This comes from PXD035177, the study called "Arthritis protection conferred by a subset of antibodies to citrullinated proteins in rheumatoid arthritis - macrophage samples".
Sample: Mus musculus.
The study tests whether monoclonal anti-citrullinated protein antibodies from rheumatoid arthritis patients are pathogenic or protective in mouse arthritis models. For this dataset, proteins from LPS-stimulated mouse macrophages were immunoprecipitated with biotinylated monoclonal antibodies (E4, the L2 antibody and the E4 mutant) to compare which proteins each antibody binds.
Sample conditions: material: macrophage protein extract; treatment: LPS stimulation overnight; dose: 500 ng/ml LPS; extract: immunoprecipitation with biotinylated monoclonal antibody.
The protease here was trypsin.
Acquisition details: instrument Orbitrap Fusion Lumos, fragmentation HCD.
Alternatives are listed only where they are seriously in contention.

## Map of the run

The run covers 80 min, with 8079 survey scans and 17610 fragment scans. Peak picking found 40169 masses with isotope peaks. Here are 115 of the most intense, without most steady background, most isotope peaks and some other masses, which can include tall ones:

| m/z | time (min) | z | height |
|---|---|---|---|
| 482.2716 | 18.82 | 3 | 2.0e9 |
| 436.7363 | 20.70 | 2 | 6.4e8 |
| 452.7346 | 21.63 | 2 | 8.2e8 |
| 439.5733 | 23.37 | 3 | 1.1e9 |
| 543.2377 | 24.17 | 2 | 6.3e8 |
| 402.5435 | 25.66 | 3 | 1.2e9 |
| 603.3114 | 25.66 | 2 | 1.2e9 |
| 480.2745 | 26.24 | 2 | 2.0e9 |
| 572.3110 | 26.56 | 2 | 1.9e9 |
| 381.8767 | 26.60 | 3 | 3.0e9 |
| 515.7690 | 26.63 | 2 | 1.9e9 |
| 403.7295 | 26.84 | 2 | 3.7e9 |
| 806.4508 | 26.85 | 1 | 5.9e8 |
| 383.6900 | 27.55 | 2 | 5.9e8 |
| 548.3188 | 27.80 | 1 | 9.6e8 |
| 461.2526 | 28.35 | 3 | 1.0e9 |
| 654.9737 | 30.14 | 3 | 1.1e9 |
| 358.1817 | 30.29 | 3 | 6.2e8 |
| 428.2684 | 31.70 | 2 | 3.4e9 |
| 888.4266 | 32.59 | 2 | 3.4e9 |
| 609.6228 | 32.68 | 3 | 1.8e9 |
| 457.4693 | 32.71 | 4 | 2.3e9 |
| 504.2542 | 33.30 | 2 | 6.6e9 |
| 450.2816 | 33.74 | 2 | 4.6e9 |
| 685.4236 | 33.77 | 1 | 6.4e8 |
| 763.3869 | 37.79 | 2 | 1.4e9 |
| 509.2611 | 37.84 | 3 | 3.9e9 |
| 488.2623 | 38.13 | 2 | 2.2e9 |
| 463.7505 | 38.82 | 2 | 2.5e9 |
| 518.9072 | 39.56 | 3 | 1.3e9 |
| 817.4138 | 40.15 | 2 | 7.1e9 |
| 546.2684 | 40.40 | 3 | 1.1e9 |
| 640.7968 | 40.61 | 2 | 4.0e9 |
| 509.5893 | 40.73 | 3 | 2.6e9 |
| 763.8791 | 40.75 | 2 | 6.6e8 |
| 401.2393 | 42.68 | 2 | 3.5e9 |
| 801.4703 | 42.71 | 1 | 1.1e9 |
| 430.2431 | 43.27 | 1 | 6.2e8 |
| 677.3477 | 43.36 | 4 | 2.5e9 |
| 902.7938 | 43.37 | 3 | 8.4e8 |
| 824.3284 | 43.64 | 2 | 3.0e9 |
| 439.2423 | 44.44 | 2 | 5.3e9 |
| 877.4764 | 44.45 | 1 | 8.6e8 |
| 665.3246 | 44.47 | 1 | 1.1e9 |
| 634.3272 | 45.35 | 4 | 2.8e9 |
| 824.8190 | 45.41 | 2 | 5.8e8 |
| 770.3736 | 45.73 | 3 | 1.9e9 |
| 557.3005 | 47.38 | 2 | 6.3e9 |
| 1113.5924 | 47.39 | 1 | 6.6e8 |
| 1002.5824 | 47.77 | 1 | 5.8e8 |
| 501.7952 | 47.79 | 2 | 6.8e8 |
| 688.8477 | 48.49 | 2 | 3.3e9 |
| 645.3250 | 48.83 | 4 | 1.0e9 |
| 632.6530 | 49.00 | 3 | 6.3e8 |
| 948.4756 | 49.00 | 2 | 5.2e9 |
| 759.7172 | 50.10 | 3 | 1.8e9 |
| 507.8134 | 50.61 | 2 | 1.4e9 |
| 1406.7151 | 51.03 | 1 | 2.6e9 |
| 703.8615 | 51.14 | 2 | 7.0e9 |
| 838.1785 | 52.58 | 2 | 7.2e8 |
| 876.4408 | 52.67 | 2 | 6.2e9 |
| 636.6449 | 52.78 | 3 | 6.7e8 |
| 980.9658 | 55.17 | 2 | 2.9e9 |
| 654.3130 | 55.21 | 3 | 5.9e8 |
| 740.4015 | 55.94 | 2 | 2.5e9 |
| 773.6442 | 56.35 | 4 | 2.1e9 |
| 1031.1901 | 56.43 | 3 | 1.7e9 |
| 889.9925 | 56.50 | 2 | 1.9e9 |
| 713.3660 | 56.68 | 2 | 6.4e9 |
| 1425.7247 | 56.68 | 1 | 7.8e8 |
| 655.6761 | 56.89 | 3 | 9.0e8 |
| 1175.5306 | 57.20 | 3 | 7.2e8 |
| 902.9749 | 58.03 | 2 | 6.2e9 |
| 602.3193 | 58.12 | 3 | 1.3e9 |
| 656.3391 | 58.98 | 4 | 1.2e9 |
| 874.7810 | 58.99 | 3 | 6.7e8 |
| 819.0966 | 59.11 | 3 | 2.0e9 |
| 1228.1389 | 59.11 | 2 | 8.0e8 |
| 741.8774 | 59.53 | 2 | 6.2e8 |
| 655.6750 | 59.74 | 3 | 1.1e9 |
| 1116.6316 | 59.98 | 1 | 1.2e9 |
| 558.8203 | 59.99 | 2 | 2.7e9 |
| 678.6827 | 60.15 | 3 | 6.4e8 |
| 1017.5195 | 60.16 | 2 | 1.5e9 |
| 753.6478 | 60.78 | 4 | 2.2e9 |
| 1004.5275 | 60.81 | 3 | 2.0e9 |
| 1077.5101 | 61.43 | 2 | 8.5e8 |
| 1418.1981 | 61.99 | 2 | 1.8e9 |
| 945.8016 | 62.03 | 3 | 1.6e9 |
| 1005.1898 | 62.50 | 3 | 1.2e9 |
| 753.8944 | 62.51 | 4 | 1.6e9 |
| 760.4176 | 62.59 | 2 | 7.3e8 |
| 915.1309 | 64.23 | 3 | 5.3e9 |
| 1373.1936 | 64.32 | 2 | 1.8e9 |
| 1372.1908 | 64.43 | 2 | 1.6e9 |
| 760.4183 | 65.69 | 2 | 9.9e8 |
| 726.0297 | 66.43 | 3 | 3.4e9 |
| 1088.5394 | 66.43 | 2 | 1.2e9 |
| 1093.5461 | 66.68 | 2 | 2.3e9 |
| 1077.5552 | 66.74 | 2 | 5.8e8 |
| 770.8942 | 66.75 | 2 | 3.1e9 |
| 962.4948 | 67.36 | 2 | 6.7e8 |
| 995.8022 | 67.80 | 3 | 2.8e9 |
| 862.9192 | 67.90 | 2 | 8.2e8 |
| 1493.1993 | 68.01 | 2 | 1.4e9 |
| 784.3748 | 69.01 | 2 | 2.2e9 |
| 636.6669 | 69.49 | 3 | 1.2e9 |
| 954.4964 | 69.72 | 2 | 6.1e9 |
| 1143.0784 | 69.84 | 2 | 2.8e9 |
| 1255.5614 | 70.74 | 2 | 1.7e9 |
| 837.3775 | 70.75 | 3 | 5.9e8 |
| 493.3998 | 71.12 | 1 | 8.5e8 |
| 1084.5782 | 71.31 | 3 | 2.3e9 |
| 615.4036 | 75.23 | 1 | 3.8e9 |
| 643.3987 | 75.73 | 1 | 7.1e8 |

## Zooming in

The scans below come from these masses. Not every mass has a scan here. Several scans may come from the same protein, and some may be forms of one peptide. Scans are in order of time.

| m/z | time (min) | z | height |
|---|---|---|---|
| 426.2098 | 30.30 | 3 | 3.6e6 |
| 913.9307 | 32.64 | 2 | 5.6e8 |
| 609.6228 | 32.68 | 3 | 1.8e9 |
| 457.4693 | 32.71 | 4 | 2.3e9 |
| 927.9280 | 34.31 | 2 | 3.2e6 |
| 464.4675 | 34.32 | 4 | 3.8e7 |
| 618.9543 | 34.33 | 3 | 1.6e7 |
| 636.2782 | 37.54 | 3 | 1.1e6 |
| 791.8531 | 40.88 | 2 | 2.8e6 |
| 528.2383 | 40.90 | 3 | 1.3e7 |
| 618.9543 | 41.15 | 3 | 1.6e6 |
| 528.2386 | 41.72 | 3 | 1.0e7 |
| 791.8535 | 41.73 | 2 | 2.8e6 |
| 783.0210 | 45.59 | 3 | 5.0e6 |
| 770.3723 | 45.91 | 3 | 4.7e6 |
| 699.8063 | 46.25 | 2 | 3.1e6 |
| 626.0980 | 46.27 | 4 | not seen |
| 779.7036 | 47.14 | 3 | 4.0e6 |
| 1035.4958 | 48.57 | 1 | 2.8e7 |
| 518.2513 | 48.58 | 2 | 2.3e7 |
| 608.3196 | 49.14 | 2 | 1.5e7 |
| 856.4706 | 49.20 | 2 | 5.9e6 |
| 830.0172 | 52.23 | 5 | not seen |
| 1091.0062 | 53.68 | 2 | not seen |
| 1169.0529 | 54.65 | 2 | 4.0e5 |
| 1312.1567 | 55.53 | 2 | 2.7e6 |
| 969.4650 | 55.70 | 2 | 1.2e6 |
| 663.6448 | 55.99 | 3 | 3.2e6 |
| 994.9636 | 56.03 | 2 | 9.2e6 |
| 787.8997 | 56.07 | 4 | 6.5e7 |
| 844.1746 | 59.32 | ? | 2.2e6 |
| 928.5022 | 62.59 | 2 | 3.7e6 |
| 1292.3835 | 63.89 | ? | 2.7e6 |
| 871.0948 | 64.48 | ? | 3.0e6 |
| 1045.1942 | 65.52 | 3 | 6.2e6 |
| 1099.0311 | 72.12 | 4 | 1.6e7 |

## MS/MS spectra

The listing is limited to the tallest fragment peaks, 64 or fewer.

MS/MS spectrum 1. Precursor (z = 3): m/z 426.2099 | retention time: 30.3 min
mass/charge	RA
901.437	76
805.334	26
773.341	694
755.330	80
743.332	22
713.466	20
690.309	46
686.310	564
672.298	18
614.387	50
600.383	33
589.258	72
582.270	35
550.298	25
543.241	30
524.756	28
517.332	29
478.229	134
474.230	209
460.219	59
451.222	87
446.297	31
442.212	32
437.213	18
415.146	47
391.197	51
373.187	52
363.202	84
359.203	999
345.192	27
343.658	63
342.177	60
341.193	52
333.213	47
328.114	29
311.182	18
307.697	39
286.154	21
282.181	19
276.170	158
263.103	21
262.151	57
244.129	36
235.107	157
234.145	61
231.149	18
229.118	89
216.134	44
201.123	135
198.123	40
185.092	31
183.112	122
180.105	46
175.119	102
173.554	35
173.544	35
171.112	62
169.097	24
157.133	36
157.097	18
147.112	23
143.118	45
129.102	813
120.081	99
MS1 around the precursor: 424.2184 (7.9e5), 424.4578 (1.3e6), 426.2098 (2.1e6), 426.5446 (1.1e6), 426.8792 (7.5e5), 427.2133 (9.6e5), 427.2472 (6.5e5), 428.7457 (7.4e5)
Identified fragments:
120.081 → immonium F
157.097 → SP-CO internal
175.119 → y1+
180.105 → y3++
185.092 → SP internal
198.123 → KS-H2O internal
201.123 → a2+
216.134 → KS internal
229.118 → b2+
235.107 → DF-CO internal
244.129 → b4-NH3++
262.151 → y2+
263.103 → DF internal
276.170 → FK internal
328.114 → PDD internal
341.193 → y3-H2O+
342.177 → y3-NH3+
343.658 → y6++
345.192 → FKS-H2O internal
359.203 → y3+
363.202 → FKS internal
391.197 → DFK internal
415.146 → SPDD internal
442.212 → y8-H2O++
451.222 → y8++
474.230 → y4+
478.229 → DFKS internal
524.756 → y9++
543.241 → b10-NH3++
582.270 → y10++
589.258 → y5+
686.310 → y6+
755.330 → y7-H2O+
773.341 → y7+
901.437 → y8+
Match: LDFKSPDDPSR [high, 99%]
Source protein: Alpha-enolase (Eno1, P17182)

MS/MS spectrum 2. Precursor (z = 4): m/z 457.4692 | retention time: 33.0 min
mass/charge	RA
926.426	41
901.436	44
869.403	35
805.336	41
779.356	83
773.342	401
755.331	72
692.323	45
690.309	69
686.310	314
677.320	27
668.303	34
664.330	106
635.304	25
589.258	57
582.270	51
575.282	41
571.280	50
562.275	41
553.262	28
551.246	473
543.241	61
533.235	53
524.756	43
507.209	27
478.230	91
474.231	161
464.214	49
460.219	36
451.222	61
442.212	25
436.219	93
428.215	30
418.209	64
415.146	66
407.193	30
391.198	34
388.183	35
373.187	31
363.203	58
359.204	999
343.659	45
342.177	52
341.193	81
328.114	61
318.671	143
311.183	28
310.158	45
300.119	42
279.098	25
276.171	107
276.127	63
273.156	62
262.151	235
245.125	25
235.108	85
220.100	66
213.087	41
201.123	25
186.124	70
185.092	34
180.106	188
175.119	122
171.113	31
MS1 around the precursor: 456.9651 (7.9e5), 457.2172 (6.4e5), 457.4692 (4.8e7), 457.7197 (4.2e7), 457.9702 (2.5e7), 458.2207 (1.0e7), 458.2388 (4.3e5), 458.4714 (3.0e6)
Compared with scan 1, the neutral mass is about 550.24 Da heavier. Recurring here: that scan's y5+, y6+, y6++, y7+, y8+, y8++, y9++ and y10++. Moved by the same mass: that scan's b2+ to 779.356 (b7+ here).
Identified fragments:
175.119 → y1+
180.106 → y3++
185.092 → SP internal
186.124 → GK internal
213.087 → PD internal
245.125 → y2-NH3+
262.151 → y2+
273.156 → b3+
276.127 → b5++
276.171 → FK internal
279.098 → YD internal
300.119 → SPD internal
328.114 → PDD internal
341.193 → y3-H2O+
342.177 → y3-NH3+
343.659 → y6++
359.204 → y3+
363.203 → FKS internal
391.198 → DFK internal
407.193 → KYD internal
415.146 → SPDD internal
418.209 → b4-H2O+
428.215 → KSPD internal
436.219 → b4+
442.212 → y8-H2O++
451.222 → y8++
464.214 → GKYD internal
474.231 → y4+
478.230 → DFKS internal
507.209 → YDLD internal
524.756 → y9++
533.235 → b5-H2O+
551.246 → b5+
562.275 → b10-H2O++
571.280 → b10++
582.270 → y10++
589.258 → y5+
664.330 → b6+
668.303 → y6-H2O+
677.320 → b12++
686.310 → y6+
755.331 → y7-H2O+
773.342 → y7+
779.356 → b7+
901.436 → y8+
926.426 → b8+
Match: SGKYDLDFKSPDDPSR [high, 99%]
Source protein: Alpha-enolase (Eno1, P17182)

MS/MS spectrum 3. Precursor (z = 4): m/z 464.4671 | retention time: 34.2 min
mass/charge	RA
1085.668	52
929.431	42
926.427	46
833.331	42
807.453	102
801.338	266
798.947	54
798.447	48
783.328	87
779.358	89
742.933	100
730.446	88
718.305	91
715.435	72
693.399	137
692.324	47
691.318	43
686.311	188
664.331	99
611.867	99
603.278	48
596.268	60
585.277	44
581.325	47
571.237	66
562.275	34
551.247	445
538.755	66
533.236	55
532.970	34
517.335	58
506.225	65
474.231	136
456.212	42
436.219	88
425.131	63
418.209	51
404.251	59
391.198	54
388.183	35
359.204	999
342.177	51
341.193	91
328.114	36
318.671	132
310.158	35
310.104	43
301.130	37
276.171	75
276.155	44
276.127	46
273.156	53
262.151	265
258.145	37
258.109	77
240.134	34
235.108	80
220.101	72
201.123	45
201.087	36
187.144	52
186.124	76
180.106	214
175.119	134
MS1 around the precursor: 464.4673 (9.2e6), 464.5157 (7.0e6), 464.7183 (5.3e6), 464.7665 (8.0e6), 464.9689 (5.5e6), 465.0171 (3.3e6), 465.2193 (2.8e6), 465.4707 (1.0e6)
Against scan 2, the neutral mass is about 27.99 Da heavier. Recurring here: that scan's b7+, b8+, y1+, y2+, y3+, y3++, y4+ and y6+. Moved by the same mass, divided by the ion's charge: that scan's b10++ to 585.277, b12++ to 691.318, y7+ to 801.338, y8+ to 929.431, y9++ to 538.755.
Identified fragments:
175.119 → y1+
180.106 → y3++
186.124 → GK internal
262.151 → y2+
273.156 → b3+
276.127 → b5++
276.171 → FK internal
310.104 → S(+27.99)PD-H2O internal
328.114 → S(+27.99)PD internal
341.193 → y3-H2O+
342.177 → y3-NH3+
359.204 → y3+
391.198 → DFK internal
418.209 → b4-H2O+
436.219 → b4+
456.212 → KS(+27.99)PD internal
474.231 → y4+
506.225 → DFKS(+27.99) internal
533.236 → b5-H2O+
538.755 → y9++
551.247 → b5+
585.277 → b10++
596.268 → y10++
664.331 → b6+
686.311 → y6+
691.318 → b12++
779.358 → b7+
783.328 → y7-H2O+
801.338 → y7+
926.427 → b8+
929.431 → y8+
Match: SGKYDLDFKS(+27.99)PDDPSR [fairly high, 90%]
Source protein: Alpha-enolase (Eno1, P17182)

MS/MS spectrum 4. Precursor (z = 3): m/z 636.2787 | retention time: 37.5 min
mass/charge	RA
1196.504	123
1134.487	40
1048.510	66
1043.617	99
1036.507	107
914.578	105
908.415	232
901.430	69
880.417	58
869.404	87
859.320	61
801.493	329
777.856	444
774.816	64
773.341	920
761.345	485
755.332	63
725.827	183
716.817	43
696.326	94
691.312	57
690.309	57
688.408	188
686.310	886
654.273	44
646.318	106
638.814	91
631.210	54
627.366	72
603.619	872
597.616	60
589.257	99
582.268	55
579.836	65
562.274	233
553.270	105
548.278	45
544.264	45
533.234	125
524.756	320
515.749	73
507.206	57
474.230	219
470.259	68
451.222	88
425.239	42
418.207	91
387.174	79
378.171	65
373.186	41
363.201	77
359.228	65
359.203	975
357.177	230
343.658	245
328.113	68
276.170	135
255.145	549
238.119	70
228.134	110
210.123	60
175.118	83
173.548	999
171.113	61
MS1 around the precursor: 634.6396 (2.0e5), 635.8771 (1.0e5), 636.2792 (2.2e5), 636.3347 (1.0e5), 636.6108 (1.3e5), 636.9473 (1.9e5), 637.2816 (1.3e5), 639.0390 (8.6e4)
Compared with scan 2, this peptide measures about 79.97 Da heavier. Shared peaks include scan 2's y5+, y6+, y6++, y7+, y8+, y8++, y9++ and y10++. Moved by the same mass: scan 2's b5+ to 631.210, b7+ to 859.320.
Identified fragments:
175.118 → y1+
255.145 → b3-H3PO4+
276.170 → FK internal
328.113 → PDD internal
343.658 → y6++
359.203 → y3+
363.201 → FKS internal
378.171 → y7-H2O++
387.174 → y7++
418.207 → b4-H3PO4+
451.222 → y8++
474.230 → y4+
507.206 → YDLD internal
515.749 → y9-H2O++
524.756 → y9++
533.234 → b5-H3PO4+
562.274 → b10-H3PO4++
582.268 → y10++
589.257 → y5+
603.619 → precursor-H3PO4+++
631.210 → b5+
638.814 → y11++
646.318 → b6-H3PO4+
686.310 → y6+
696.326 → y12++
725.827 → b13-H3PO4++
755.332 → y7-H2O+
761.345 → b7-H3PO4+
773.341 → y7+
774.816 → b13++
777.856 → y13++
859.320 → b7+
901.430 → y8+
908.415 → b8-H3PO4+
1036.507 → b9-H3PO4+
1048.510 → y9+
1134.487 → b9+
Match: S(+79.97)GKYDLDFKSPDDPSR [high, 98%]
Source protein: Alpha-enolase (Eno1, P17182)

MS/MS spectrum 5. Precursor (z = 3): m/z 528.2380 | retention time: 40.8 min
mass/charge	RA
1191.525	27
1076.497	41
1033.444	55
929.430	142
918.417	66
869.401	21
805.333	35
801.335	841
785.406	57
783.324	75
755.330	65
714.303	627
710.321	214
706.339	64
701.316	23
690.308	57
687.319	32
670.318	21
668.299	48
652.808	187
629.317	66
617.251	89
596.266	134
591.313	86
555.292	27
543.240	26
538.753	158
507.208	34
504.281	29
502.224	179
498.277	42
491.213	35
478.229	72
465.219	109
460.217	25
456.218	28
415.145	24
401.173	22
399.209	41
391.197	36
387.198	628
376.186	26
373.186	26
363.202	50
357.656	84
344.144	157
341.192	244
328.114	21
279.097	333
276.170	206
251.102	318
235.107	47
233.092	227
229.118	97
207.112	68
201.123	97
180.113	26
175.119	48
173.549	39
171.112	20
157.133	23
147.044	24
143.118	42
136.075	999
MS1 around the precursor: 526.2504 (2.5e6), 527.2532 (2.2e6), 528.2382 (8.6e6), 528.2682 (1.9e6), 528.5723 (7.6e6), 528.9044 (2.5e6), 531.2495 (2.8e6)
Relative to scan 3, this peptide measures about 272.15 Da lighter. Shared peaks include that scan's y1+, y7+, y8+, y9++ and y10++. Shifted by that mass: scan 3's b5+ to 279.097 (b2+ here), b7+ to 507.208 (b4+ here).
Identified fragments:
136.075 → immonium Y
175.119 → y1+
201.123 → DL-CO internal
229.118 → DL internal
251.102 → a2+
276.170 → FK internal
279.097 → b2+
328.114 → PDD internal
344.144 → DLD internal
357.656 → y6++
363.202 → FKS internal
376.186 → LDF internal
387.198 → y3+
391.197 → DFK internal
401.173 → y7++
415.145 → SPDD internal
456.218 → y8-H2O++
465.219 → y8++
478.229 → DFKS internal
491.213 → DLDF internal
502.224 → y4+
504.281 → LDFK internal
507.208 → b4+
538.753 → y9++
596.266 → y10++
617.251 → y5+
652.808 → y11++
701.316 → y12-H2O++
710.321 → y12++
714.303 → y6+
783.324 → y7-H2O+
801.335 → y7+
869.401 → b7+
929.430 → y8+
1076.497 → y9+
1191.525 → y10+
Match: YDLDFKSPDDPS(+27.99)R [fairly high, 90%]
Source protein: Alpha-enolase (Eno1, P17182)

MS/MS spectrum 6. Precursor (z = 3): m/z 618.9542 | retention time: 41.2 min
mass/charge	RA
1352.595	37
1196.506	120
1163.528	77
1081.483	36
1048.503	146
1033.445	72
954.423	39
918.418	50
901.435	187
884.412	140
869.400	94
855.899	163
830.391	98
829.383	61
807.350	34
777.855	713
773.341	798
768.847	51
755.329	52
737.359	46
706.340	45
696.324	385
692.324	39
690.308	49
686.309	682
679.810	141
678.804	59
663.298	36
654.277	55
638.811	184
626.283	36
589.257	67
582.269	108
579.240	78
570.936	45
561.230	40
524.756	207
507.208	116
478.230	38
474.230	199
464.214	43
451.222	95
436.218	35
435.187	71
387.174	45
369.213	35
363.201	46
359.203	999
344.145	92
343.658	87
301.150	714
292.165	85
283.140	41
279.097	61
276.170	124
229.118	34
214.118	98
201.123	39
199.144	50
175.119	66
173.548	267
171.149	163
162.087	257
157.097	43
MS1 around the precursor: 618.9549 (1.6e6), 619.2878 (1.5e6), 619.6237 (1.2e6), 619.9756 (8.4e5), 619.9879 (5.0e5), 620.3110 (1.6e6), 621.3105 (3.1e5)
Same neutral mass as scan 3, at another charge, but 7 min later. A modification may sit on another residue here, which would move the fragments between the two sites. Recurring here: that scan's y1+, y3+, y4+ and y6+.
Identified fragments:
175.119 → y1+
201.123 → DL-CO internal
214.118 → GK(+27.99) internal
229.118 → DL internal
276.170 → FK internal
279.097 → YD internal
283.140 → b3-H2O+
301.150 → b3+
343.658 → y6++
344.145 → DLD internal
359.203 → y3+
363.201 → FKS internal
387.174 → y7++
435.187 → K(+27.99)YD internal
436.218 → a4+
451.222 → y8++
464.214 → b4+
474.230 → y4+
478.230 → DFKS internal
507.208 → YDLD internal
524.756 → y9++
561.230 → b5-H2O+
570.936 → y14+++
579.240 → b5+
582.269 → y10++
589.257 → y5+
638.811 → y11++
686.309 → y6+
692.324 → b6+
696.324 → y12++
755.329 → y7-H2O+
768.847 → y13-H2O++
773.341 → y7+
777.855 → y13++
807.350 → b7+
855.899 → y14++
884.412 → y15++
901.435 → y8+
954.423 → b8+
1048.503 → y9+
1163.528 → y10+
Match: SGK(+27.99)YDLDFKSPDDPSR [fairly high, 85%]
Source protein: Alpha-enolase (Eno1, P17182)

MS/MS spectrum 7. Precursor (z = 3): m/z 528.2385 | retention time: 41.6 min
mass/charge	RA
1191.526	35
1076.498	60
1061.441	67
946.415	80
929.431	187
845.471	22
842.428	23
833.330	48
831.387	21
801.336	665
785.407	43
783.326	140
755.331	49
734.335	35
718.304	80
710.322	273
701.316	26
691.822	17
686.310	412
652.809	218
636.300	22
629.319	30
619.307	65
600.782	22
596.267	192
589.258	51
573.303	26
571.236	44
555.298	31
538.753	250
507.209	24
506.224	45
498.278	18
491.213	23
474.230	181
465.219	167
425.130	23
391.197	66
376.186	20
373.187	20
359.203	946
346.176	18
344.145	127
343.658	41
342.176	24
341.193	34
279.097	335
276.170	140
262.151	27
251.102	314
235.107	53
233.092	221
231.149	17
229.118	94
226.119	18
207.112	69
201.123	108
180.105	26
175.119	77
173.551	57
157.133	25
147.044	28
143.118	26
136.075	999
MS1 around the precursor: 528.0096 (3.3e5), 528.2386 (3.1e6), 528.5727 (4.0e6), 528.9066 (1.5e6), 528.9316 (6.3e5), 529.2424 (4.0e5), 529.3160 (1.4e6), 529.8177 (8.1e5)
Same precursor as scan 5. A modification may sit on another residue here, which would move the fragments between the two sites. Shared peaks include scan 5's y8+, y8++, y9+, y9++, y10+, y10++, y11++ and y12++.
Identified fragments:
136.075 → immonium Y
175.119 → y1+
180.105 → y3++
201.123 → DL-CO internal
229.118 → DL internal
251.102 → a2+
262.151 → y2+
276.170 → FK internal
279.097 → b2+
341.193 → y3-H2O+
342.176 → y3-NH3+
343.658 → y6++
344.145 → DLD internal
359.203 → y3+
376.186 → LDF internal
391.197 → DFK internal
465.219 → y8++
474.230 → y4+
491.213 → DLDF internal
506.224 → DFKS(+27.99) internal
507.209 → b4+
538.753 → y9++
589.258 → y5+
596.267 → y10++
652.809 → y11++
686.310 → y6+
701.316 → y12-H2O++
710.322 → y12++
783.326 → y7-H2O+
801.336 → y7+
929.431 → y8+
1076.498 → y9+
1191.526 → y10+
Match: YDLDFKS(+27.99)PDDPSR [fairly high, 90%]
Source protein: Alpha-enolase (Eno1, P17182)

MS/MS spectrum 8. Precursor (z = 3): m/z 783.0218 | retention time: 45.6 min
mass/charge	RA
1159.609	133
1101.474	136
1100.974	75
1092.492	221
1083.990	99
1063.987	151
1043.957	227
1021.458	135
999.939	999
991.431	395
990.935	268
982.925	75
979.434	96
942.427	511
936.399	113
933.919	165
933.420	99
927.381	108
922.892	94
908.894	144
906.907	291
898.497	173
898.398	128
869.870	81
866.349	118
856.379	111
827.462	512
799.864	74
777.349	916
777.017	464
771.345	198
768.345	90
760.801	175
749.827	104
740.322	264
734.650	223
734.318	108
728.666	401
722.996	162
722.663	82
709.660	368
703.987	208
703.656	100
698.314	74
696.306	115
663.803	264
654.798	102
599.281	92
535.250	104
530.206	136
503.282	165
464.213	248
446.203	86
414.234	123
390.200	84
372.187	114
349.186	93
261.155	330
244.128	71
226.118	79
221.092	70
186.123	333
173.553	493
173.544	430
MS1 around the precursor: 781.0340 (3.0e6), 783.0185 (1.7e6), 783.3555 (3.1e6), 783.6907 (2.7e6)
Identified fragments:
186.123 → GK internal
221.092 → b2+
244.128 → y2-NH3+
261.155 → y2+
349.186 → b3+
372.187 → y3-H2O+
390.200 → y3+
414.234 → y7++
446.203 → b4-H2O+
464.213 → b4+
503.282 → y4+
535.250 → b5+
654.798 → y12-H2O++
663.803 → y12++
709.660 → y20+++
728.666 → y21+++
749.827 → y14++
760.801 → b15++
777.017 → precursor-H2O+++
777.349 → precursor-NH3+++
827.462 → y7+
856.379 → y16++
866.349 → b17++
898.398 → y17-NH3++
898.497 → y8+
906.907 → y17++
922.892 → b18++
933.420 → y18-H2O++
933.919 → y18-NH3++
942.427 → y18++
979.434 → b19++
990.935 → y19-H2O++
991.431 → y19-NH3++
999.939 → y19++
1021.458 → b10+
1043.957 → b20++
1063.987 → y20++
1083.990 → y21-NH3++
1092.492 → y21++
1100.974 → b21++
1101.474 → b21++ iso1
1159.609 → y11+
Match: YGKDATNVGDEGGFAPNILENK with a calcium ion in place of two protons (+37.947 Da) (unlocalised) [fairly high, 90%]
Source protein: Alpha-enolase (Eno1, P17182)

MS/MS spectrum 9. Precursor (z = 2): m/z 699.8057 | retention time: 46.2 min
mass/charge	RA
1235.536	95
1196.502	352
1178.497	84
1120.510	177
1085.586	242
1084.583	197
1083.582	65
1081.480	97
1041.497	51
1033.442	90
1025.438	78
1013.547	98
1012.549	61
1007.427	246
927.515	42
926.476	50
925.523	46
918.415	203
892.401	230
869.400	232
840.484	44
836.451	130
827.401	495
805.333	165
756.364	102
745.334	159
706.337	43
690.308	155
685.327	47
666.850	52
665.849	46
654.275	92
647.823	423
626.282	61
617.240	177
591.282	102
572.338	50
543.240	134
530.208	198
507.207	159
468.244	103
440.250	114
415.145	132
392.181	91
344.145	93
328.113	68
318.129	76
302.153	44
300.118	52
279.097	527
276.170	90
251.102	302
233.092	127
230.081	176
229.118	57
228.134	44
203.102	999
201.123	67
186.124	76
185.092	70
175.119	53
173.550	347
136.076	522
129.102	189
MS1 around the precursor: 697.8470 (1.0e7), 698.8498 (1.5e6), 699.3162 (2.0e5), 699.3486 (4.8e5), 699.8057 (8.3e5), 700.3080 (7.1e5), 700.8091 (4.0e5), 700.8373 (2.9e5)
Relative to scan 5, the neutral mass is about 184.10 Da lighter. Shared peaks include that scan's b2+, b4+ and b7+. Shifted by that mass: that scan's y3+ to 203.102 (y2+ here), y4+ to 318.129 (y3+ here), y6+ to 530.208 (y5+ here), y7+ to 617.240 (y6+ here), y8+ to 745.334 (y7+ here).
Identified fragments:
136.076 → immonium Y
185.092 → y2-H2O+
201.123 → DL-CO internal
203.102 → y2+
229.118 → DL internal
251.102 → a2+
276.170 → FK internal
279.097 → b2+
300.118 → y3-H2O+
318.129 → y3+
328.113 → PDD internal
344.145 → DLD internal
392.181 → b3+
415.145 → y4-H2O+
507.207 → b4+
530.208 → y5+
617.240 → y6+
626.282 → a5+
654.275 → b5+
745.334 → y7+
869.400 → b7+
892.401 → y8+
1007.427 → y9+
1081.480 → b9+
1120.510 → y10+
1178.497 → b10-H2O+
1196.502 → b10+
1235.536 → y11+
Match: YDLDFKSPDDPS [high, 99%]
Source protein: Alpha-enolase (Eno1, P17182)

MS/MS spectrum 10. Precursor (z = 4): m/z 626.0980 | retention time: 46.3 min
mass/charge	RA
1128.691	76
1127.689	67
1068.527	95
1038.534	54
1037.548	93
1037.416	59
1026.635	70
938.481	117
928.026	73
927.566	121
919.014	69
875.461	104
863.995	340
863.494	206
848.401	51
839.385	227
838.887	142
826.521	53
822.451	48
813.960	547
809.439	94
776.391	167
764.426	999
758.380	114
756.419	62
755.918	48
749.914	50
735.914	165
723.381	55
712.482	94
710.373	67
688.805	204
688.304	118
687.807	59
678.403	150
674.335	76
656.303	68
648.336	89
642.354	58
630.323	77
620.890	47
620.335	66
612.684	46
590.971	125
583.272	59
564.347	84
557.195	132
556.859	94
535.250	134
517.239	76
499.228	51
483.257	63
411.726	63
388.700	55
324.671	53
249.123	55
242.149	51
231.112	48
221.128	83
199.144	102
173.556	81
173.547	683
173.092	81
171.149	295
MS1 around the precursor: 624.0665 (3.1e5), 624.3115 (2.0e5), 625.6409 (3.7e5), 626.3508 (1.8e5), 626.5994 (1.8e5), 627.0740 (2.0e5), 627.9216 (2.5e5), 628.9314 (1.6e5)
Identified fragments:
171.149 → VV-CO internal
173.092 → TA internal
199.144 → VV internal
221.128 → a2+
231.112 → b2-H2O+
242.149 → IQ internal
249.123 → b2+
517.239 → b6-H2O+
535.250 → b6+
564.347 → y10++
620.335 → a7+
620.890 → y11++
630.323 → b7-H2O+
648.336 → b7+
678.403 → y12++
712.482 → y6+
735.914 → y13++
755.918 → y14-NH3++
756.419 → y14-NH3++ iso1
758.380 → b8-H2O+
764.426 → y14++
776.391 → b8+
813.960 → y15++
826.521 → y7+
863.494 → y16++
863.995 → y16++ iso1
875.461 → b9+
919.014 → y17-NH3++
927.566 → y8+
1026.635 → y9+
1127.689 → y10+
1128.691 → y10+ iso1
Match: FTASAGIQVVGDDLTVTNPKRIAK [high, 99%]
Source protein: Alpha-enolase (Eno1, P17182)

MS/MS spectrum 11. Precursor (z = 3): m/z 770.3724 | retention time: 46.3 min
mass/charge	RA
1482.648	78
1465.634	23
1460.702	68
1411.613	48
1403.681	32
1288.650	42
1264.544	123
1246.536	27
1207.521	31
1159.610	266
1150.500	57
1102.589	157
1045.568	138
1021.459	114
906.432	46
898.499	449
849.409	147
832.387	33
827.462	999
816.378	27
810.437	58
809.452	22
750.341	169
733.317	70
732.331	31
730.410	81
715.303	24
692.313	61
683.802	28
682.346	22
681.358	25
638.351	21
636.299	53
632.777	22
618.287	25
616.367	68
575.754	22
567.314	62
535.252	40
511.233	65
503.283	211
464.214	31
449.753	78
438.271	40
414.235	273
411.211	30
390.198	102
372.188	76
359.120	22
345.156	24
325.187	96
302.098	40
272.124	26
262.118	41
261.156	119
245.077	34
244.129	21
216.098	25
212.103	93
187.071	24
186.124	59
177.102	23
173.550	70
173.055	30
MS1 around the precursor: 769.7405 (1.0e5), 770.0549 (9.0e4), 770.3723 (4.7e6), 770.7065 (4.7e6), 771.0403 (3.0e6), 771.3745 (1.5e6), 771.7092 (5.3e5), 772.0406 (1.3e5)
Against scan 8, this peptide measures about 37.95 Da lighter. The peaks in common include scan 8's b10+, y2+, y3+, y4+, y7+, y7++, y8+ and y11+.
Identified fragments:
173.055 → GD internal
186.124 → GK internal
187.071 → DA internal
212.103 → PN internal
216.098 → TN internal
244.129 → y2-NH3+
245.077 → DE internal
261.156 → y2+
262.118 → GGF internal
272.124 → VGD internal
302.098 → GDE internal
325.187 → PNI internal
359.120 → GDEG internal
372.188 → y3-H2O+
390.198 → y3+
414.235 → y7++
438.271 → PNIL internal
449.753 → y8++
464.214 → b4+
503.283 → y4+
511.233 → b10++
535.252 → b5+
567.314 → PNILE internal
575.754 → b11++
616.367 → y5+
618.287 → b6-H2O+
632.777 → b13++
636.299 → b6+
681.358 → PNILEN internal
730.410 → y6+
732.331 → b7-H2O+
733.317 → b7-NH3+
750.341 → b7+
809.452 → y7-H2O+
810.437 → y7-NH3+
827.462 → y7+
832.387 → b8-NH3+
849.409 → b8+
898.499 → y8+
906.432 → b9+
1021.459 → b10+
1045.568 → y9+
1102.589 → y10+
1150.500 → b11+
1159.610 → y11+
1207.521 → b12+
1246.536 → b13-H2O+
1264.544 → b13+
1288.650 → y12+
1403.681 → y13+
1411.613 → b14+
1460.702 → y14+
1465.634 → b15-NH3+
1482.648 → b15+
Match: YGKDATNVGDEGGFAPNILENK [high, 99%]
Source protein: Alpha-enolase (Eno1, P17182)

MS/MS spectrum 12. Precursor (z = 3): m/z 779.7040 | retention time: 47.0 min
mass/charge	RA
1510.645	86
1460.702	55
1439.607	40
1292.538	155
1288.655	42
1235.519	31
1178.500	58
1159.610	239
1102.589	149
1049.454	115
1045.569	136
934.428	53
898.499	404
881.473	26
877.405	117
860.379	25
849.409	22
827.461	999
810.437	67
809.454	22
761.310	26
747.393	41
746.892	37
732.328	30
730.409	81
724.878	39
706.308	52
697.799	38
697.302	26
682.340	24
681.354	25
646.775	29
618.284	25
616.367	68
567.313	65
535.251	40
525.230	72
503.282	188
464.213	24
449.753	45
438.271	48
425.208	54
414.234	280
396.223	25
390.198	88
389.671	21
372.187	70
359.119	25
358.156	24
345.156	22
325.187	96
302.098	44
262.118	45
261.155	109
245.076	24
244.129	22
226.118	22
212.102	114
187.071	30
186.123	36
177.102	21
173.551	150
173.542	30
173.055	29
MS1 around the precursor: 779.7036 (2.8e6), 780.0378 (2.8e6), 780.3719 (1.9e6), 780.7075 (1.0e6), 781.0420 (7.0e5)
Compared with scan 11, this peptide measures about 27.99 Da heavier. Shared peaks include scan 11's y7++, y8+, y8++, y9+, y10+, y11+, y12+ and y14+. Moved by the same mass, divided by the ion's charge: scan 11's b8+ to 877.405, b9+ to 934.428, b10+ to 1049.454, b10++ to 525.230, b11+ to 1178.500.
Identified fragments:
173.055 → GD internal
186.123 → GK internal
187.071 → DA internal
212.102 → PN internal
244.129 → y2-NH3+
245.076 → DE internal
261.155 → y2+
262.118 → GGF internal
302.098 → GDE internal
325.187 → PNI internal
359.119 → GDEG internal
372.187 → y3-H2O+
389.671 → b7++
390.198 → y3+
396.223 → APNI internal
414.234 → y7++
438.271 → PNIL internal
449.753 → y8++
464.213 → b4+
503.282 → y4+
525.230 → b10++
535.251 → b5+
567.313 → PNILE internal
616.367 → y5+
646.775 → b13++
681.354 → PNILEN internal
730.409 → y6+
761.310 → b7-NH3+
809.454 → y7-H2O+
810.437 → y7-NH3+
827.461 → y7+
849.409 → a8+
860.379 → b8-NH3+
877.405 → b8+
881.473 → y8-NH3+
898.499 → y8+
934.428 → b9+
1045.569 → y9+
1049.454 → b10+
1102.589 → y10+
1159.610 → y11+
1178.500 → b11+
1235.519 → b12+
1288.655 → y12+
1292.538 → b13+
1439.607 → b14+
1460.702 → y14+
1510.645 → b15+
Match: YGKDAT(+27.99)NVGDEGGFAPNILENK [medium, 75%]
Source protein: Alpha-enolase (Eno1, P17182), if the peptide is right

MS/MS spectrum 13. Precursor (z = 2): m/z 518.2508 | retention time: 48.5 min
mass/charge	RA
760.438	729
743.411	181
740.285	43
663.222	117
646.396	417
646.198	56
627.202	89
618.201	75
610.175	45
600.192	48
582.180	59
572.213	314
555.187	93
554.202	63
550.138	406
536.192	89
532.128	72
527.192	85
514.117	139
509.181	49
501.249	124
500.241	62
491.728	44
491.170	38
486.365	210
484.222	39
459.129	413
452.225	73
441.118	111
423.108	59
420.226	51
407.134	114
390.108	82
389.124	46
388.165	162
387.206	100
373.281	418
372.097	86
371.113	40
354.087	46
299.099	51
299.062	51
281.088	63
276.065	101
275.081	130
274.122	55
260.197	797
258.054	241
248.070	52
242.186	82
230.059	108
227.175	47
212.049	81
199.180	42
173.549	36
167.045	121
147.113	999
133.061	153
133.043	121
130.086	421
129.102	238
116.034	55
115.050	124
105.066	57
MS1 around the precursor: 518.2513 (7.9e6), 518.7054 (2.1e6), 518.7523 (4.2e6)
Identified fragments:
116.034 → b1+
129.102 → y1-H2O+
130.086 → y1-NH3+
133.043 → immonium C(cam)
147.113 → y1+
199.180 → LL-CO internal
227.175 → LL internal
242.186 → y2-H2O+
248.070 → a2+
258.054 → b2-H2O+
260.197 → y2+
274.122 → C(+57.02)L internal
275.081 → C(+57.02)N internal
276.065 → b2+
372.097 → b3-H2O+
373.281 → y3+
387.206 → C(+57.02)LL internal
388.165 → NC(+57.02)L internal
390.108 → b3+
452.225 → y7-NH3++
486.365 → y4+
501.249 → NC(+57.02)LL internal
532.128 → b4-H2O+
550.138 → b4+
646.198 → b5-NH3+
646.396 → y5+
663.222 → b5+
743.411 → y6-NH3+
760.438 → y6+
Match: (+27.99)-SC(+57.02)NC(+57.02)LLLK [fairly high, 85%]; or S(+27.99)C(+57.02)NC(+57.02)LLLK [very low, 5%]
The peaks do not settle the modification site.
Source protein: Alpha-enolase (Eno1, P17182)

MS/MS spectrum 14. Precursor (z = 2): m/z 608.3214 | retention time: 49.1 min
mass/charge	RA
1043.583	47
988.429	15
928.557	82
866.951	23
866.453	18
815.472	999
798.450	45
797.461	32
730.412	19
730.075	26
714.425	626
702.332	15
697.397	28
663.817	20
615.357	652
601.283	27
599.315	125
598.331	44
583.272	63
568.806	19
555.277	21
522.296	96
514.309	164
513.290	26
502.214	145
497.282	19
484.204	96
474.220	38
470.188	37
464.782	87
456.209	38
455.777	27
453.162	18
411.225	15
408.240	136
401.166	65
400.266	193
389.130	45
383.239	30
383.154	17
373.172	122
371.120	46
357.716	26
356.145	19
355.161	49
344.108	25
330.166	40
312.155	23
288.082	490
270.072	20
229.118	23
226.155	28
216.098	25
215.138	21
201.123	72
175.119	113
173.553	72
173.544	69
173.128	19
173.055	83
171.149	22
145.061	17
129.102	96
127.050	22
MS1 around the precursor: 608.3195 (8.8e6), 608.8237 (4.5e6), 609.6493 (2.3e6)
Identified fragments:
145.061 → a2+
173.055 → b2+
173.128 → TV-CO internal
175.119 → y1+
201.123 → TV internal
215.138 → LT internal
216.098 → TN internal
226.155 → PK internal
229.118 → DL internal
270.072 → b3-H2O+
288.082 → b3+
312.155 → DLT-H2O internal
330.166 → DLT internal
357.716 → y6++
373.172 → a4+
383.154 → b4-H2O+
383.239 → y3-NH3+
400.266 → y3+
401.166 → b4+
408.240 → y7++
455.777 → y8-H2O++
464.782 → y8++
474.220 → a5+
484.204 → b5-H2O+
497.282 → y4-NH3+
502.214 → b5+
513.290 → y9-H2O++
514.309 → y4+
522.296 → y9++
583.272 → b6-H2O+
598.331 → y5-NH3+
599.315 → precursor-H2O++
601.283 → b6+
615.357 → y5+
697.397 → y6-NH3+
702.332 → b7+
714.425 → y6+
797.461 → y7-H2O+
798.450 → y7-NH3+
815.472 → y7+
928.557 → y8+
1043.583 → y9+
Match: GDDLTVTNPKR [high, 99%]
Source protein: Alpha-enolase (Eno1, P17182) (or a close relative)

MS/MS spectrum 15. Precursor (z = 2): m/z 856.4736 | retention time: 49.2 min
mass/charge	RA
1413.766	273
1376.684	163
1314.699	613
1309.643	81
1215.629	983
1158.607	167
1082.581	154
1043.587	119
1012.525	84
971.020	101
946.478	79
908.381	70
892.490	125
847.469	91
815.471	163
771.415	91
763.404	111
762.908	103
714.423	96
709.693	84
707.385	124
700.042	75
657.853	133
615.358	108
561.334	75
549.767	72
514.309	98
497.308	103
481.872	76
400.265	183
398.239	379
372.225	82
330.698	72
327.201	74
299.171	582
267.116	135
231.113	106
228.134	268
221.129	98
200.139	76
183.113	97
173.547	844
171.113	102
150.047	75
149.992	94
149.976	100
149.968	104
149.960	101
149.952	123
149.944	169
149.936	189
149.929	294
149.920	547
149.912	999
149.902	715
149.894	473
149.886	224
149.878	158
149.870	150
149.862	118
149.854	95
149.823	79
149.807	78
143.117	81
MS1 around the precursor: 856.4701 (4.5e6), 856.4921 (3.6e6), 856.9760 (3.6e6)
Compared with scan 14, this peptide measures about 496.30 Da heavier. Shared peaks include scan 14's y3+, y4+, y5+, y6+, y7+ and y9+.
Identified fragments:
143.117 → a2+
171.113 → b2+
299.171 → b3+
327.201 → QVV internal
398.239 → b4+
400.265 → y3+
497.308 → b5+
514.309 → y4+
615.358 → y5+
657.853 → y12++
707.385 → y13++
714.423 → y6+
762.908 → y14-NH3++
763.404 → y14-NH3++ iso1
771.415 → y14++
815.471 → y7+
847.469 → precursor-H2O++
1043.587 → y9+
1158.607 → y10+
1215.629 → y11+
1314.699 → y12+
1413.766 → y13+
Match: GIQVVGDDLTVTNPKR [high, 99%]
Source protein: Alpha-enolase (Eno1, P17182)

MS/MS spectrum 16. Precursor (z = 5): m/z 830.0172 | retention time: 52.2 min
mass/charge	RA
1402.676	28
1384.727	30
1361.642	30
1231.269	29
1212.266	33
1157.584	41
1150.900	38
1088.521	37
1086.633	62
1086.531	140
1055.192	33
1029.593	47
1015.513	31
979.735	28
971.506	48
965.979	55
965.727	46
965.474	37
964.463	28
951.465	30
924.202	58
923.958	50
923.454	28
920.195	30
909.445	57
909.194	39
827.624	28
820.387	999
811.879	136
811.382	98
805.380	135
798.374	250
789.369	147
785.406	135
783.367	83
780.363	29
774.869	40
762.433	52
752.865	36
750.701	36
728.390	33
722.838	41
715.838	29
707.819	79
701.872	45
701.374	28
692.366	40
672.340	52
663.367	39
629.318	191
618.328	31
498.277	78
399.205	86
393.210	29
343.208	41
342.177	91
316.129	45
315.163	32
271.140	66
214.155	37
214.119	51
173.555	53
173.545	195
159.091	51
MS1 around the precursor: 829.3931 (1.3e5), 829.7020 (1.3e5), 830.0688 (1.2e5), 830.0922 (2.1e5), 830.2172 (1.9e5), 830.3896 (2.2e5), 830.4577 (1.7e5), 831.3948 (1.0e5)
Identified fragments:
159.091 → immonium W
315.163 → y5++
342.177 → VNQ internal
393.210 → y7++
399.205 → y3+
498.277 → y4+
629.318 → y5+
728.390 → y6+
785.406 → y7+
820.387 → y22+++
971.506 → y8+
Match: SC(+57.02)NC(+57.02)LLLKVNQIGSVTESLQAC(+57.02)KLAQSNGWGVMVSHR with an M+1 precursor [low, 50%]; or SC(+57.02)NC(+57.02)LLLKVNQIGSVTESLQAC(+57.02)KLAQSN(+0.98)GWGVMVSHR [very low, 5%]
Deamidation and a 13C precursor both add about 1 Da.
Source protein: Alpha-enolase (Eno1, P17182), if the peptide is right

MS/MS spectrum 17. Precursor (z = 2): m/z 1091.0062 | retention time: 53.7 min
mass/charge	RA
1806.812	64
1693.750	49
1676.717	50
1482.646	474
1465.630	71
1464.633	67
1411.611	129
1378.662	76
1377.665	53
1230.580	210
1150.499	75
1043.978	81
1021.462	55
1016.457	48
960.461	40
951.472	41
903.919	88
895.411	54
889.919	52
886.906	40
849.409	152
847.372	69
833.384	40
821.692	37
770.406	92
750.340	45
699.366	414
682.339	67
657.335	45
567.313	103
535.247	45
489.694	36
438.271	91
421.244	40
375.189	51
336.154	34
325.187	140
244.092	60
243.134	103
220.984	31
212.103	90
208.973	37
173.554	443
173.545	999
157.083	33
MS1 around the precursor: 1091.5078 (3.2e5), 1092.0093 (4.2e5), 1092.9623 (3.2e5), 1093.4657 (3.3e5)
Compared with scan 11, this peptide measures about 128.10 Da lighter. Recurring here: scan 11's b5+, b7+, b8+, b10+, b11+, b14+ and b15+. Moved by the same mass: scan 11's y4+ to 375.189 (y3+ here), y7+ to 699.366 (y6+ here), y8+ to 770.406 (y7+ here).
Identified fragments:
212.103 → PN internal
243.134 → LE internal
244.092 → y2-H2O+
325.187 → PNI internal
375.189 → y3+
438.271 → PNIL internal
535.247 → b5+
567.313 → PNILE internal
682.339 → y6-NH3+
699.366 → y6+
750.340 → b7+
770.406 → y7+
847.372 → b17++
849.409 → b8+
895.411 → b18-NH3++
903.919 → b18++
960.461 → b19++
1016.457 → b20-NH3++
1021.462 → b10+
1150.499 → b11+
1411.611 → b14+
1464.633 → b15-H2O+
1465.630 → b15-NH3+
1482.646 → b15+
1676.717 → b17-NH3+
1693.750 → b17+
1806.812 → b18+
Match: YGKDATNVGDEGGFAPNILEN [high, 99%]
Source protein: Alpha-enolase (Eno1, P17182) (or a close relative)

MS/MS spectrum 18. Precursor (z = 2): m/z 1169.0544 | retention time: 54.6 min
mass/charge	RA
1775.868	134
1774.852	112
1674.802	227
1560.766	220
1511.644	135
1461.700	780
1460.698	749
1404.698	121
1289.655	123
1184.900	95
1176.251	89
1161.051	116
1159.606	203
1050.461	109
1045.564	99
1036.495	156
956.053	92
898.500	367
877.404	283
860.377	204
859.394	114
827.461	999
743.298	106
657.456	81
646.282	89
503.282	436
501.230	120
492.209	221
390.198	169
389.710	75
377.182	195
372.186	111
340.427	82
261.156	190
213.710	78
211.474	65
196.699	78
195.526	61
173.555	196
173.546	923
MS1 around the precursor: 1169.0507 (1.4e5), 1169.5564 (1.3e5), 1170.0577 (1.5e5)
Against scan 11, this peptide measures about 28.00 Da heavier. The peaks in common include that scan's y2+, y3+, y4+, y7+, y8+, y9+, y11+ and y14+. Moved by the same mass: that scan's b4+ to 492.209, b8+ to 877.404.
Identified fragments:
261.156 → y2+
372.186 → y3-H2O+
377.182 → b3+
390.198 → y3+
492.209 → b4+
503.282 → y4+
646.282 → b6-H2O+
827.461 → y7+
859.394 → b8-H2O+
860.377 → b8-NH3+
877.404 → b8+
898.500 → y8+
1045.564 → y9+
1159.606 → y11+
1460.698 → y14+
1461.700 → y14+ iso1
1774.852 → y17+
1775.868 → y17+ iso1
Match: YGK(+27.99)DATNVGDEGGFAPNILENK [medium, 70%]; or (+27.99)-YGKDATNVGDEGGFAPNILENK [very low, 20%]
The peaks do not settle the modification site.
Source protein: Alpha-enolase (Eno1, P17182)

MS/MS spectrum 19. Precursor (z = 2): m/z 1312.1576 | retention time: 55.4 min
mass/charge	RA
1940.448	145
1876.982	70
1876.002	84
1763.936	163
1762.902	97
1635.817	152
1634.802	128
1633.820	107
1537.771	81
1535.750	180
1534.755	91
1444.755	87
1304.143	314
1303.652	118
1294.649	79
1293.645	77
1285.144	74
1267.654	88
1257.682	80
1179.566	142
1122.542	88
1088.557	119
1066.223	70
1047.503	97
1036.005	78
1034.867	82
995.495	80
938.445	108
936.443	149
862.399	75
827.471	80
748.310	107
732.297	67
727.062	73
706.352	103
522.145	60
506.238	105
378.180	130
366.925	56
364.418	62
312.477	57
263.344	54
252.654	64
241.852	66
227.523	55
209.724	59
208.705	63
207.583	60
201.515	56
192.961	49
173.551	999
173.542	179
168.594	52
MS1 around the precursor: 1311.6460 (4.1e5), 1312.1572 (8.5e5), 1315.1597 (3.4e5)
Identified fragments:
378.180 → y3+
506.238 → y4+
522.145 → b4+
706.352 → y6+
748.310 → b6+
936.443 → y8+
1088.557 → b9+
1122.542 → y10+
1179.566 → y11+
1534.755 → y14+
1535.750 → y14+ iso1
1633.820 → y15+
Match: SC(+57.02)NC(+57.02)LLLKVNQIGSVTESLQAC(+57.02)K with an M+1 precursor [medium, 80%]
Source protein: Alpha-enolase (Eno1, P17182), if the peptide is right

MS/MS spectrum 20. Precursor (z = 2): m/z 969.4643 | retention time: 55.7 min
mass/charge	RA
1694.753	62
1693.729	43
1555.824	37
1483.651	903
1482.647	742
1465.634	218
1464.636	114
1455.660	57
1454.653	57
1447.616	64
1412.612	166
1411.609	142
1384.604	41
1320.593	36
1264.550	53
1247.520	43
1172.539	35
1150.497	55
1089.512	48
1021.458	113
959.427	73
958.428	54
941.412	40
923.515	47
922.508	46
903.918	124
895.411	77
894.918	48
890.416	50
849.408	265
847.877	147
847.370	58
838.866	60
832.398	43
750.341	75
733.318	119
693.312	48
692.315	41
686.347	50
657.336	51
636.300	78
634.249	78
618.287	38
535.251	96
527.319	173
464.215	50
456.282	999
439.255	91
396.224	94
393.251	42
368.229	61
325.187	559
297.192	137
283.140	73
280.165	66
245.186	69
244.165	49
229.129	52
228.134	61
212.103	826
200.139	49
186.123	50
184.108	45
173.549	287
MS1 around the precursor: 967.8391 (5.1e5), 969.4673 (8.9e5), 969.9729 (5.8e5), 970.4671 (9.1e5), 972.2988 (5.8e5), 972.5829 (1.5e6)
Relative to scan 17, the neutral mass is about 243.08 Da lighter. The peaks in common include that scan's b7+, b8+, b10+, b11+, b14+, b15+, b17++ and b18++. Moved by the same mass: that scan's y6+ to 456.282 (y4+ here), y7+ to 527.319 (y5+ here).
Identified fragments:
184.108 → PN-CO internal
186.123 → GK internal
200.139 → NI-CO internal
212.103 → PN internal
228.134 → NI internal
245.186 → y2+
283.140 → APN internal
325.187 → PNI internal
396.224 → APNI internal
439.255 → y4-NH3+
456.282 → y4+
464.215 → b4+
527.319 → y5+
535.251 → b5+
618.287 → b6-H2O+
636.300 → b6+
733.318 → b7-NH3+
750.341 → b7+
838.866 → b17-NH3++
847.370 → b17++
849.408 → b8+
894.918 → b18-H2O++
895.411 → b18-NH3++
903.918 → b18++
1021.458 → b10+
1089.512 → y11+
1150.497 → b11+
1247.520 → b13-NH3+
1264.550 → b13+
1411.609 → b14+
1412.612 → b14+ iso1
1454.653 → a15+
1455.660 → a15+ iso1
1464.636 → b15-H2O+
1465.634 → b15-NH3+
1482.647 → b15+
1483.651 → b15+ iso1
Match: YGKDATNVGDEGGFAPNIL [high, 99%]
Source protein: Alpha-enolase (Eno1, P17182) (or a close relative)

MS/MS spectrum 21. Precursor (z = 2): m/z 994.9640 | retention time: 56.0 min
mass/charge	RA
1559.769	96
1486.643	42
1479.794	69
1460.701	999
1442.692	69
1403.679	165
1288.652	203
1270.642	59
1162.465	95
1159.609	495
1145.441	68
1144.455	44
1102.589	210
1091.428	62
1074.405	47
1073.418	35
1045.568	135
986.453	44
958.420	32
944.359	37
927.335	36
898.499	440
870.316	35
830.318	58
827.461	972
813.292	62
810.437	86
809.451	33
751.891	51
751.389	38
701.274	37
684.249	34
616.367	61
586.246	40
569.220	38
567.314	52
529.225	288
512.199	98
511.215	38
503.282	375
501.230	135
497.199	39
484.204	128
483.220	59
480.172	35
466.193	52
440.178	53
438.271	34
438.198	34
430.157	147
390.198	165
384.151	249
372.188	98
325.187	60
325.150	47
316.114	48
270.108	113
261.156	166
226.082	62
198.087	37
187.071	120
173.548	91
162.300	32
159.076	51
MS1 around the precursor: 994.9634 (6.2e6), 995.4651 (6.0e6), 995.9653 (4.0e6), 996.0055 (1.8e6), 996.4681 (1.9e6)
Compared with scan 11, the neutral mass is about 320.18 Da lighter. The peaks in common include scan 11's y7+, y8+, y9+, y10+, y11+, y12+, y13+ and y14+. Shifted by that mass: that scan's b6+ to 316.114 (b3+ here), b7+ to 430.157 (b4+ here), b8+ to 529.225 (b5+ here), b9+ to 586.246 (b6+ here), b10+ to 701.274 (b7+ here).
Identified fragments:
159.076 → a2+
187.071 → b2+
261.156 → y2+
316.114 → b3+
325.187 → PNI internal
372.188 → y3-H2O+
390.198 → y3+
430.157 → b4+
438.271 → PNIL internal
501.230 → a5+
503.282 → y4+
511.215 → b5-H2O+
512.199 → b5-NH3+
529.225 → b5+
567.314 → PNILE internal
569.220 → b6-NH3+
586.246 → b6+
616.367 → y5+
684.249 → b7-NH3+
701.274 → b7+
809.451 → y7-H2O+
810.437 → y7-NH3+
813.292 → b8-NH3+
827.461 → y7+
830.318 → b8+
870.316 → b9-NH3+
898.499 → y8+
927.335 → b10-NH3+
944.359 → b10+
986.453 → precursor-NH3++
1045.568 → y9+
1073.418 → b11-H2O+
1074.405 → b11-NH3+
1091.428 → b11+
1102.589 → y10+
1144.455 → b12-H2O+
1145.441 → b12-NH3+
1159.609 → y11+
1162.465 → b12+
1270.642 → y12-H2O+
1288.652 → y12+
1403.679 → y13+
1442.692 → y14-H2O+
1460.701 → y14+
1486.643 → b15+
1559.769 → y15+
Match: DAT(+27.99)NVGDEGGFAPNILENK [fairly high, 85%]
Source protein: Alpha-enolase (Eno1, P17182)

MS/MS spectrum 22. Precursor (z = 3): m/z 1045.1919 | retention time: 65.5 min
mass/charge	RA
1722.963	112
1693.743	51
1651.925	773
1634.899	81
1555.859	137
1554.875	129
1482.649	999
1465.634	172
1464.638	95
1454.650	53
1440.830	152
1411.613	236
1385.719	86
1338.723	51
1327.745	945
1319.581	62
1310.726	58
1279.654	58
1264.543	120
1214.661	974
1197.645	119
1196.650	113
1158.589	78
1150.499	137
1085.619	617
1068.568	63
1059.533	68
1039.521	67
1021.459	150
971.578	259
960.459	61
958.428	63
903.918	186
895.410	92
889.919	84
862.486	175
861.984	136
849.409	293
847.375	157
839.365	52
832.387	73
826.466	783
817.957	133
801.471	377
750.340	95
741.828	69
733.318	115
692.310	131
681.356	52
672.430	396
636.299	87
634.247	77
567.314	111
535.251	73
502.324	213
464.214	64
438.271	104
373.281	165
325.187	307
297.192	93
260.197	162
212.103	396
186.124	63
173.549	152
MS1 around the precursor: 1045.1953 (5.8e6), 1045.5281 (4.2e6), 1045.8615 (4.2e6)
Compared with scan 11, this peptide measures about 824.46 Da heavier. The peaks in common include that scan's b6+, b7+, b8+, b10+, b11+, b13+, b14+ and b15+. Shifted by that mass: that scan's y2+ to 1085.619 (y9+ here), y3+ to 1214.661 (y10+ here), y4+ to 1327.745 (y11+ here), y5+ to 1440.830 (y12+ here), y6+ to 1554.875 (y13+ here).
Identified fragments:
186.124 → GK internal
212.103 → PN internal
260.197 → y2+
325.187 → PNI internal
373.281 → y3+
438.271 → PNIL internal
464.214 → b4+
502.324 → y4+
535.251 → b5+
567.314 → PNILE internal
636.299 → b6+
681.356 → PNILEN internal
733.318 → b7-NH3+
741.828 → b15++
750.340 → b7+
817.957 → y14-NH3++
826.466 → y14++
832.387 → b8-NH3+
847.375 → b17++
849.409 → b8+
861.984 → y15++
862.486 → y15++ iso1
895.410 → b18-NH3++
903.918 → b18++
960.459 → b19++
971.578 → y8+
1021.459 → b10+
1039.521 → precursor-NH3+++
1085.619 → y9+
1150.499 → b11+
1196.650 → y10-H2O+
1197.645 → y10-NH3+
1214.661 → y10+
1264.543 → b13+
1310.726 → y11-NH3+
1327.745 → y11+
1411.613 → b14+
1440.830 → y12+
1454.650 → a15+
1464.638 → b15-H2O+
1465.634 → b15-NH3+
1482.649 → b15+
1554.875 → y13+
1634.899 → y14-NH3+
1651.925 → y14+
1693.743 → b17+
1722.963 → y15+
Match: YGKDATNVGDEGGFAPNILENK(+27.99)EALELLK [fairly high, 90%]
Source protein: Alpha-enolase (Eno1, P17182)

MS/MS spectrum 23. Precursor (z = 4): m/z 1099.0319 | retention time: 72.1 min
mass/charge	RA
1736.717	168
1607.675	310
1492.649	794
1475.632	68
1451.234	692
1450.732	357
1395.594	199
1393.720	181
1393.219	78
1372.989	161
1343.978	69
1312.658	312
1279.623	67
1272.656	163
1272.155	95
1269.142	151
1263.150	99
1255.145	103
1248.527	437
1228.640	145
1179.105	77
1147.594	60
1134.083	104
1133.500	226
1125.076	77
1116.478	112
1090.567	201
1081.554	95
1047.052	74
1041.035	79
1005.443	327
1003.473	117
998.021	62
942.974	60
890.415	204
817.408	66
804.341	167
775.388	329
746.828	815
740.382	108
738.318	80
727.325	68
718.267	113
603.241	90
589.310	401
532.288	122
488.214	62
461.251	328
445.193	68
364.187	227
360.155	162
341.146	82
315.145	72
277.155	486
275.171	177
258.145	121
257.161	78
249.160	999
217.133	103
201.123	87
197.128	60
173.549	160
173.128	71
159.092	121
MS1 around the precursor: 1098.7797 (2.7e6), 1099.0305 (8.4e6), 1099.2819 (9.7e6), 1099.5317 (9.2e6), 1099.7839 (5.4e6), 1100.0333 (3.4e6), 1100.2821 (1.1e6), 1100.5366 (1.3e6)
Identified fragments:
159.092 → immonium W
173.128 → SI-CO internal
197.128 → PV internal
201.123 → SI internal
249.160 → a2+
257.161 → y2-H2O+
258.145 → y2-NH3+
275.171 → y2+
277.155 → b2+
315.145 → WQ internal
341.146 → PDQ internal
360.155 → DPF internal
445.193 → SIED internal
461.251 → y3+
488.214 → PFDQ internal
532.288 → y4+
589.310 → y5+
603.241 → PFDQD internal
718.267 → PFDQDD internal
738.318 → y12-NH3++
746.828 → y12++
775.388 → y6+
804.341 → y13++
890.415 → y7+
1005.443 → y8+
1116.478 → y9-NH3+
1133.500 → y9+
1248.527 → y10+
1395.594 → y11+
1475.632 → y12-NH3+
1492.649 → y12+
1607.675 → y13+
1736.717 → y14+
Match: YITPDQLADLYKSFVQNYPVVSIEDPFDQDDWGAWQK with an M+2 precursor [medium, 75%]; or YITPDQLADLYKSFVQN(+0.98)YPVVSIEDPFDQDDWGAWQK with an M+1 precursor [very low, 10%]
Deamidation and a 13C precursor both add about 1 Da.
Source protein: Alpha-enolase (Eno1, P17182)

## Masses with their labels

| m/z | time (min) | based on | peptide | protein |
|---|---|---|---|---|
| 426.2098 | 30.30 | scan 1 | LDFKSPDDPSR | Eno1 |
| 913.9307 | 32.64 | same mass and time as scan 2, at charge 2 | SGKYDLDFKSPDDPSR | Eno1 |
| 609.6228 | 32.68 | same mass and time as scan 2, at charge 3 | SGKYDLDFKSPDDPSR | Eno1 |
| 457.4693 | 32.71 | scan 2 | SGKYDLDFKSPDDPSR | Eno1 |
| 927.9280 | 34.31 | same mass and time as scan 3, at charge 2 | SGKYDLDFKS(+27.99)PDDPSR | Eno1 |
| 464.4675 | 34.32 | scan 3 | SGKYDLDFKS(+27.99)PDDPSR | Eno1 |
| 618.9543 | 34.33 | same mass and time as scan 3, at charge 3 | SGKYDLDFKS(+27.99)PDDPSR | Eno1 |
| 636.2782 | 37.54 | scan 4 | S(+79.97)GKYDLDFKSPDDPSR | Eno1 |
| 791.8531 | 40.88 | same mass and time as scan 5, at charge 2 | YDLDFKSPDDPS(+27.99)R | Eno1 |
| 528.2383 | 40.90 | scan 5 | YDLDFKSPDDPS(+27.99)R | Eno1 |
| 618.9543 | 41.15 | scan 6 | SGK(+27.99)YDLDFKSPDDPSR | Eno1 |
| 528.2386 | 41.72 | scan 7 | YDLDFKS(+27.99)PDDPSR | Eno1 |
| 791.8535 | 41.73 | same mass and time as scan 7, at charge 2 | YDLDFKS(+27.99)PDDPSR | Eno1 |
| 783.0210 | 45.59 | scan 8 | YGKDATNVGDEGGFAPNILENK and a calcium ion in place of two protons (+37.947 Da), position not fixed by the fragments | Eno1 |
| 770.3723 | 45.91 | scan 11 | YGKDATNVGDEGGFAPNILENK | Eno1 |
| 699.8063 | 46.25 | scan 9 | YDLDFKSPDDPS | Eno1 |
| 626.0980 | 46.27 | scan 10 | FTASAGIQVVGDDLTVTNPKRIAK | Eno1 |
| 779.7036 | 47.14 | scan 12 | YGKDAT(+27.99)NVGDEGGFAPNILENK (uncertain) | Eno1, if the peptide is right |
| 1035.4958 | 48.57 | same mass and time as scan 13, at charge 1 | (+27.99)-SC(+57.02)NC(+57.02)LLLK (site uncertain) | Eno1 |
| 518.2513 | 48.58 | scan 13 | (+27.99)-SC(+57.02)NC(+57.02)LLLK (site uncertain) | Eno1 |
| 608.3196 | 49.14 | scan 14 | GDDLTVTNPKR | Eno1 (or a close relative) |
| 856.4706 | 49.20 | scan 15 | GIQVVGDDLTVTNPKR | Eno1 |
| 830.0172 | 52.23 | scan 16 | SC(+57.02)NC(+57.02)LLLKVNQIGSVTESLQAC(+57.02)KLAQSNGWGVMVSHR with an M+1 precursor (uncertain) | Eno1, if the peptide is right |
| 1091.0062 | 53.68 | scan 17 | YGKDATNVGDEGGFAPNILEN | Eno1 (or a close relative) |
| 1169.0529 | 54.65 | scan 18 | YGK(+27.99)DATNVGDEGGFAPNILENK (site uncertain) | Eno1 |
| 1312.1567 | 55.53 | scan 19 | SC(+57.02)NC(+57.02)LLLKVNQIGSVTESLQAC(+57.02)K with an M+1 precursor (uncertain) | Eno1, if the peptide is right |
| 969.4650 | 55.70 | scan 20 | YGKDATNVGDEGGFAPNIL | Eno1 (or a close relative) |
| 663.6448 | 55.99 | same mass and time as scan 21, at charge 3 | DAT(+27.99)NVGDEGGFAPNILENK | Eno1 |
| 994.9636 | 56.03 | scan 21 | DAT(+27.99)NVGDEGGFAPNILENK | Eno1 |
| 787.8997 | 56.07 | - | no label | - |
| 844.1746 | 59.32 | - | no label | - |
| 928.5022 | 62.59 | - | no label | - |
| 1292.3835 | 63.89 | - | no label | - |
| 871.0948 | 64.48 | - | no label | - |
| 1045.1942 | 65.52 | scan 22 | YGKDATNVGDEGGFAPNILENK(+27.99)EALELLK | Eno1 |
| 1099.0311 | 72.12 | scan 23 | YITPDQLADLYKSFVQNYPVVSIEDPFDQDDWGAWQK with an M+2 precursor (uncertain) | Eno1 |

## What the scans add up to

- Scans 1, 2, 3, 4, 5, 6, 7, 8, 9, 10, 11, 13, 14, 15, 17, 18, 20, 21, 22 and 23: 14 peptides of Alpha-enolase (Eno1, P17182). These scans cover residues 200-228, 254-330 and 336-343 of its 434 residues. 3 of the peptides could also come from a close relative. Scans 12, 16 and 19 may belong here too.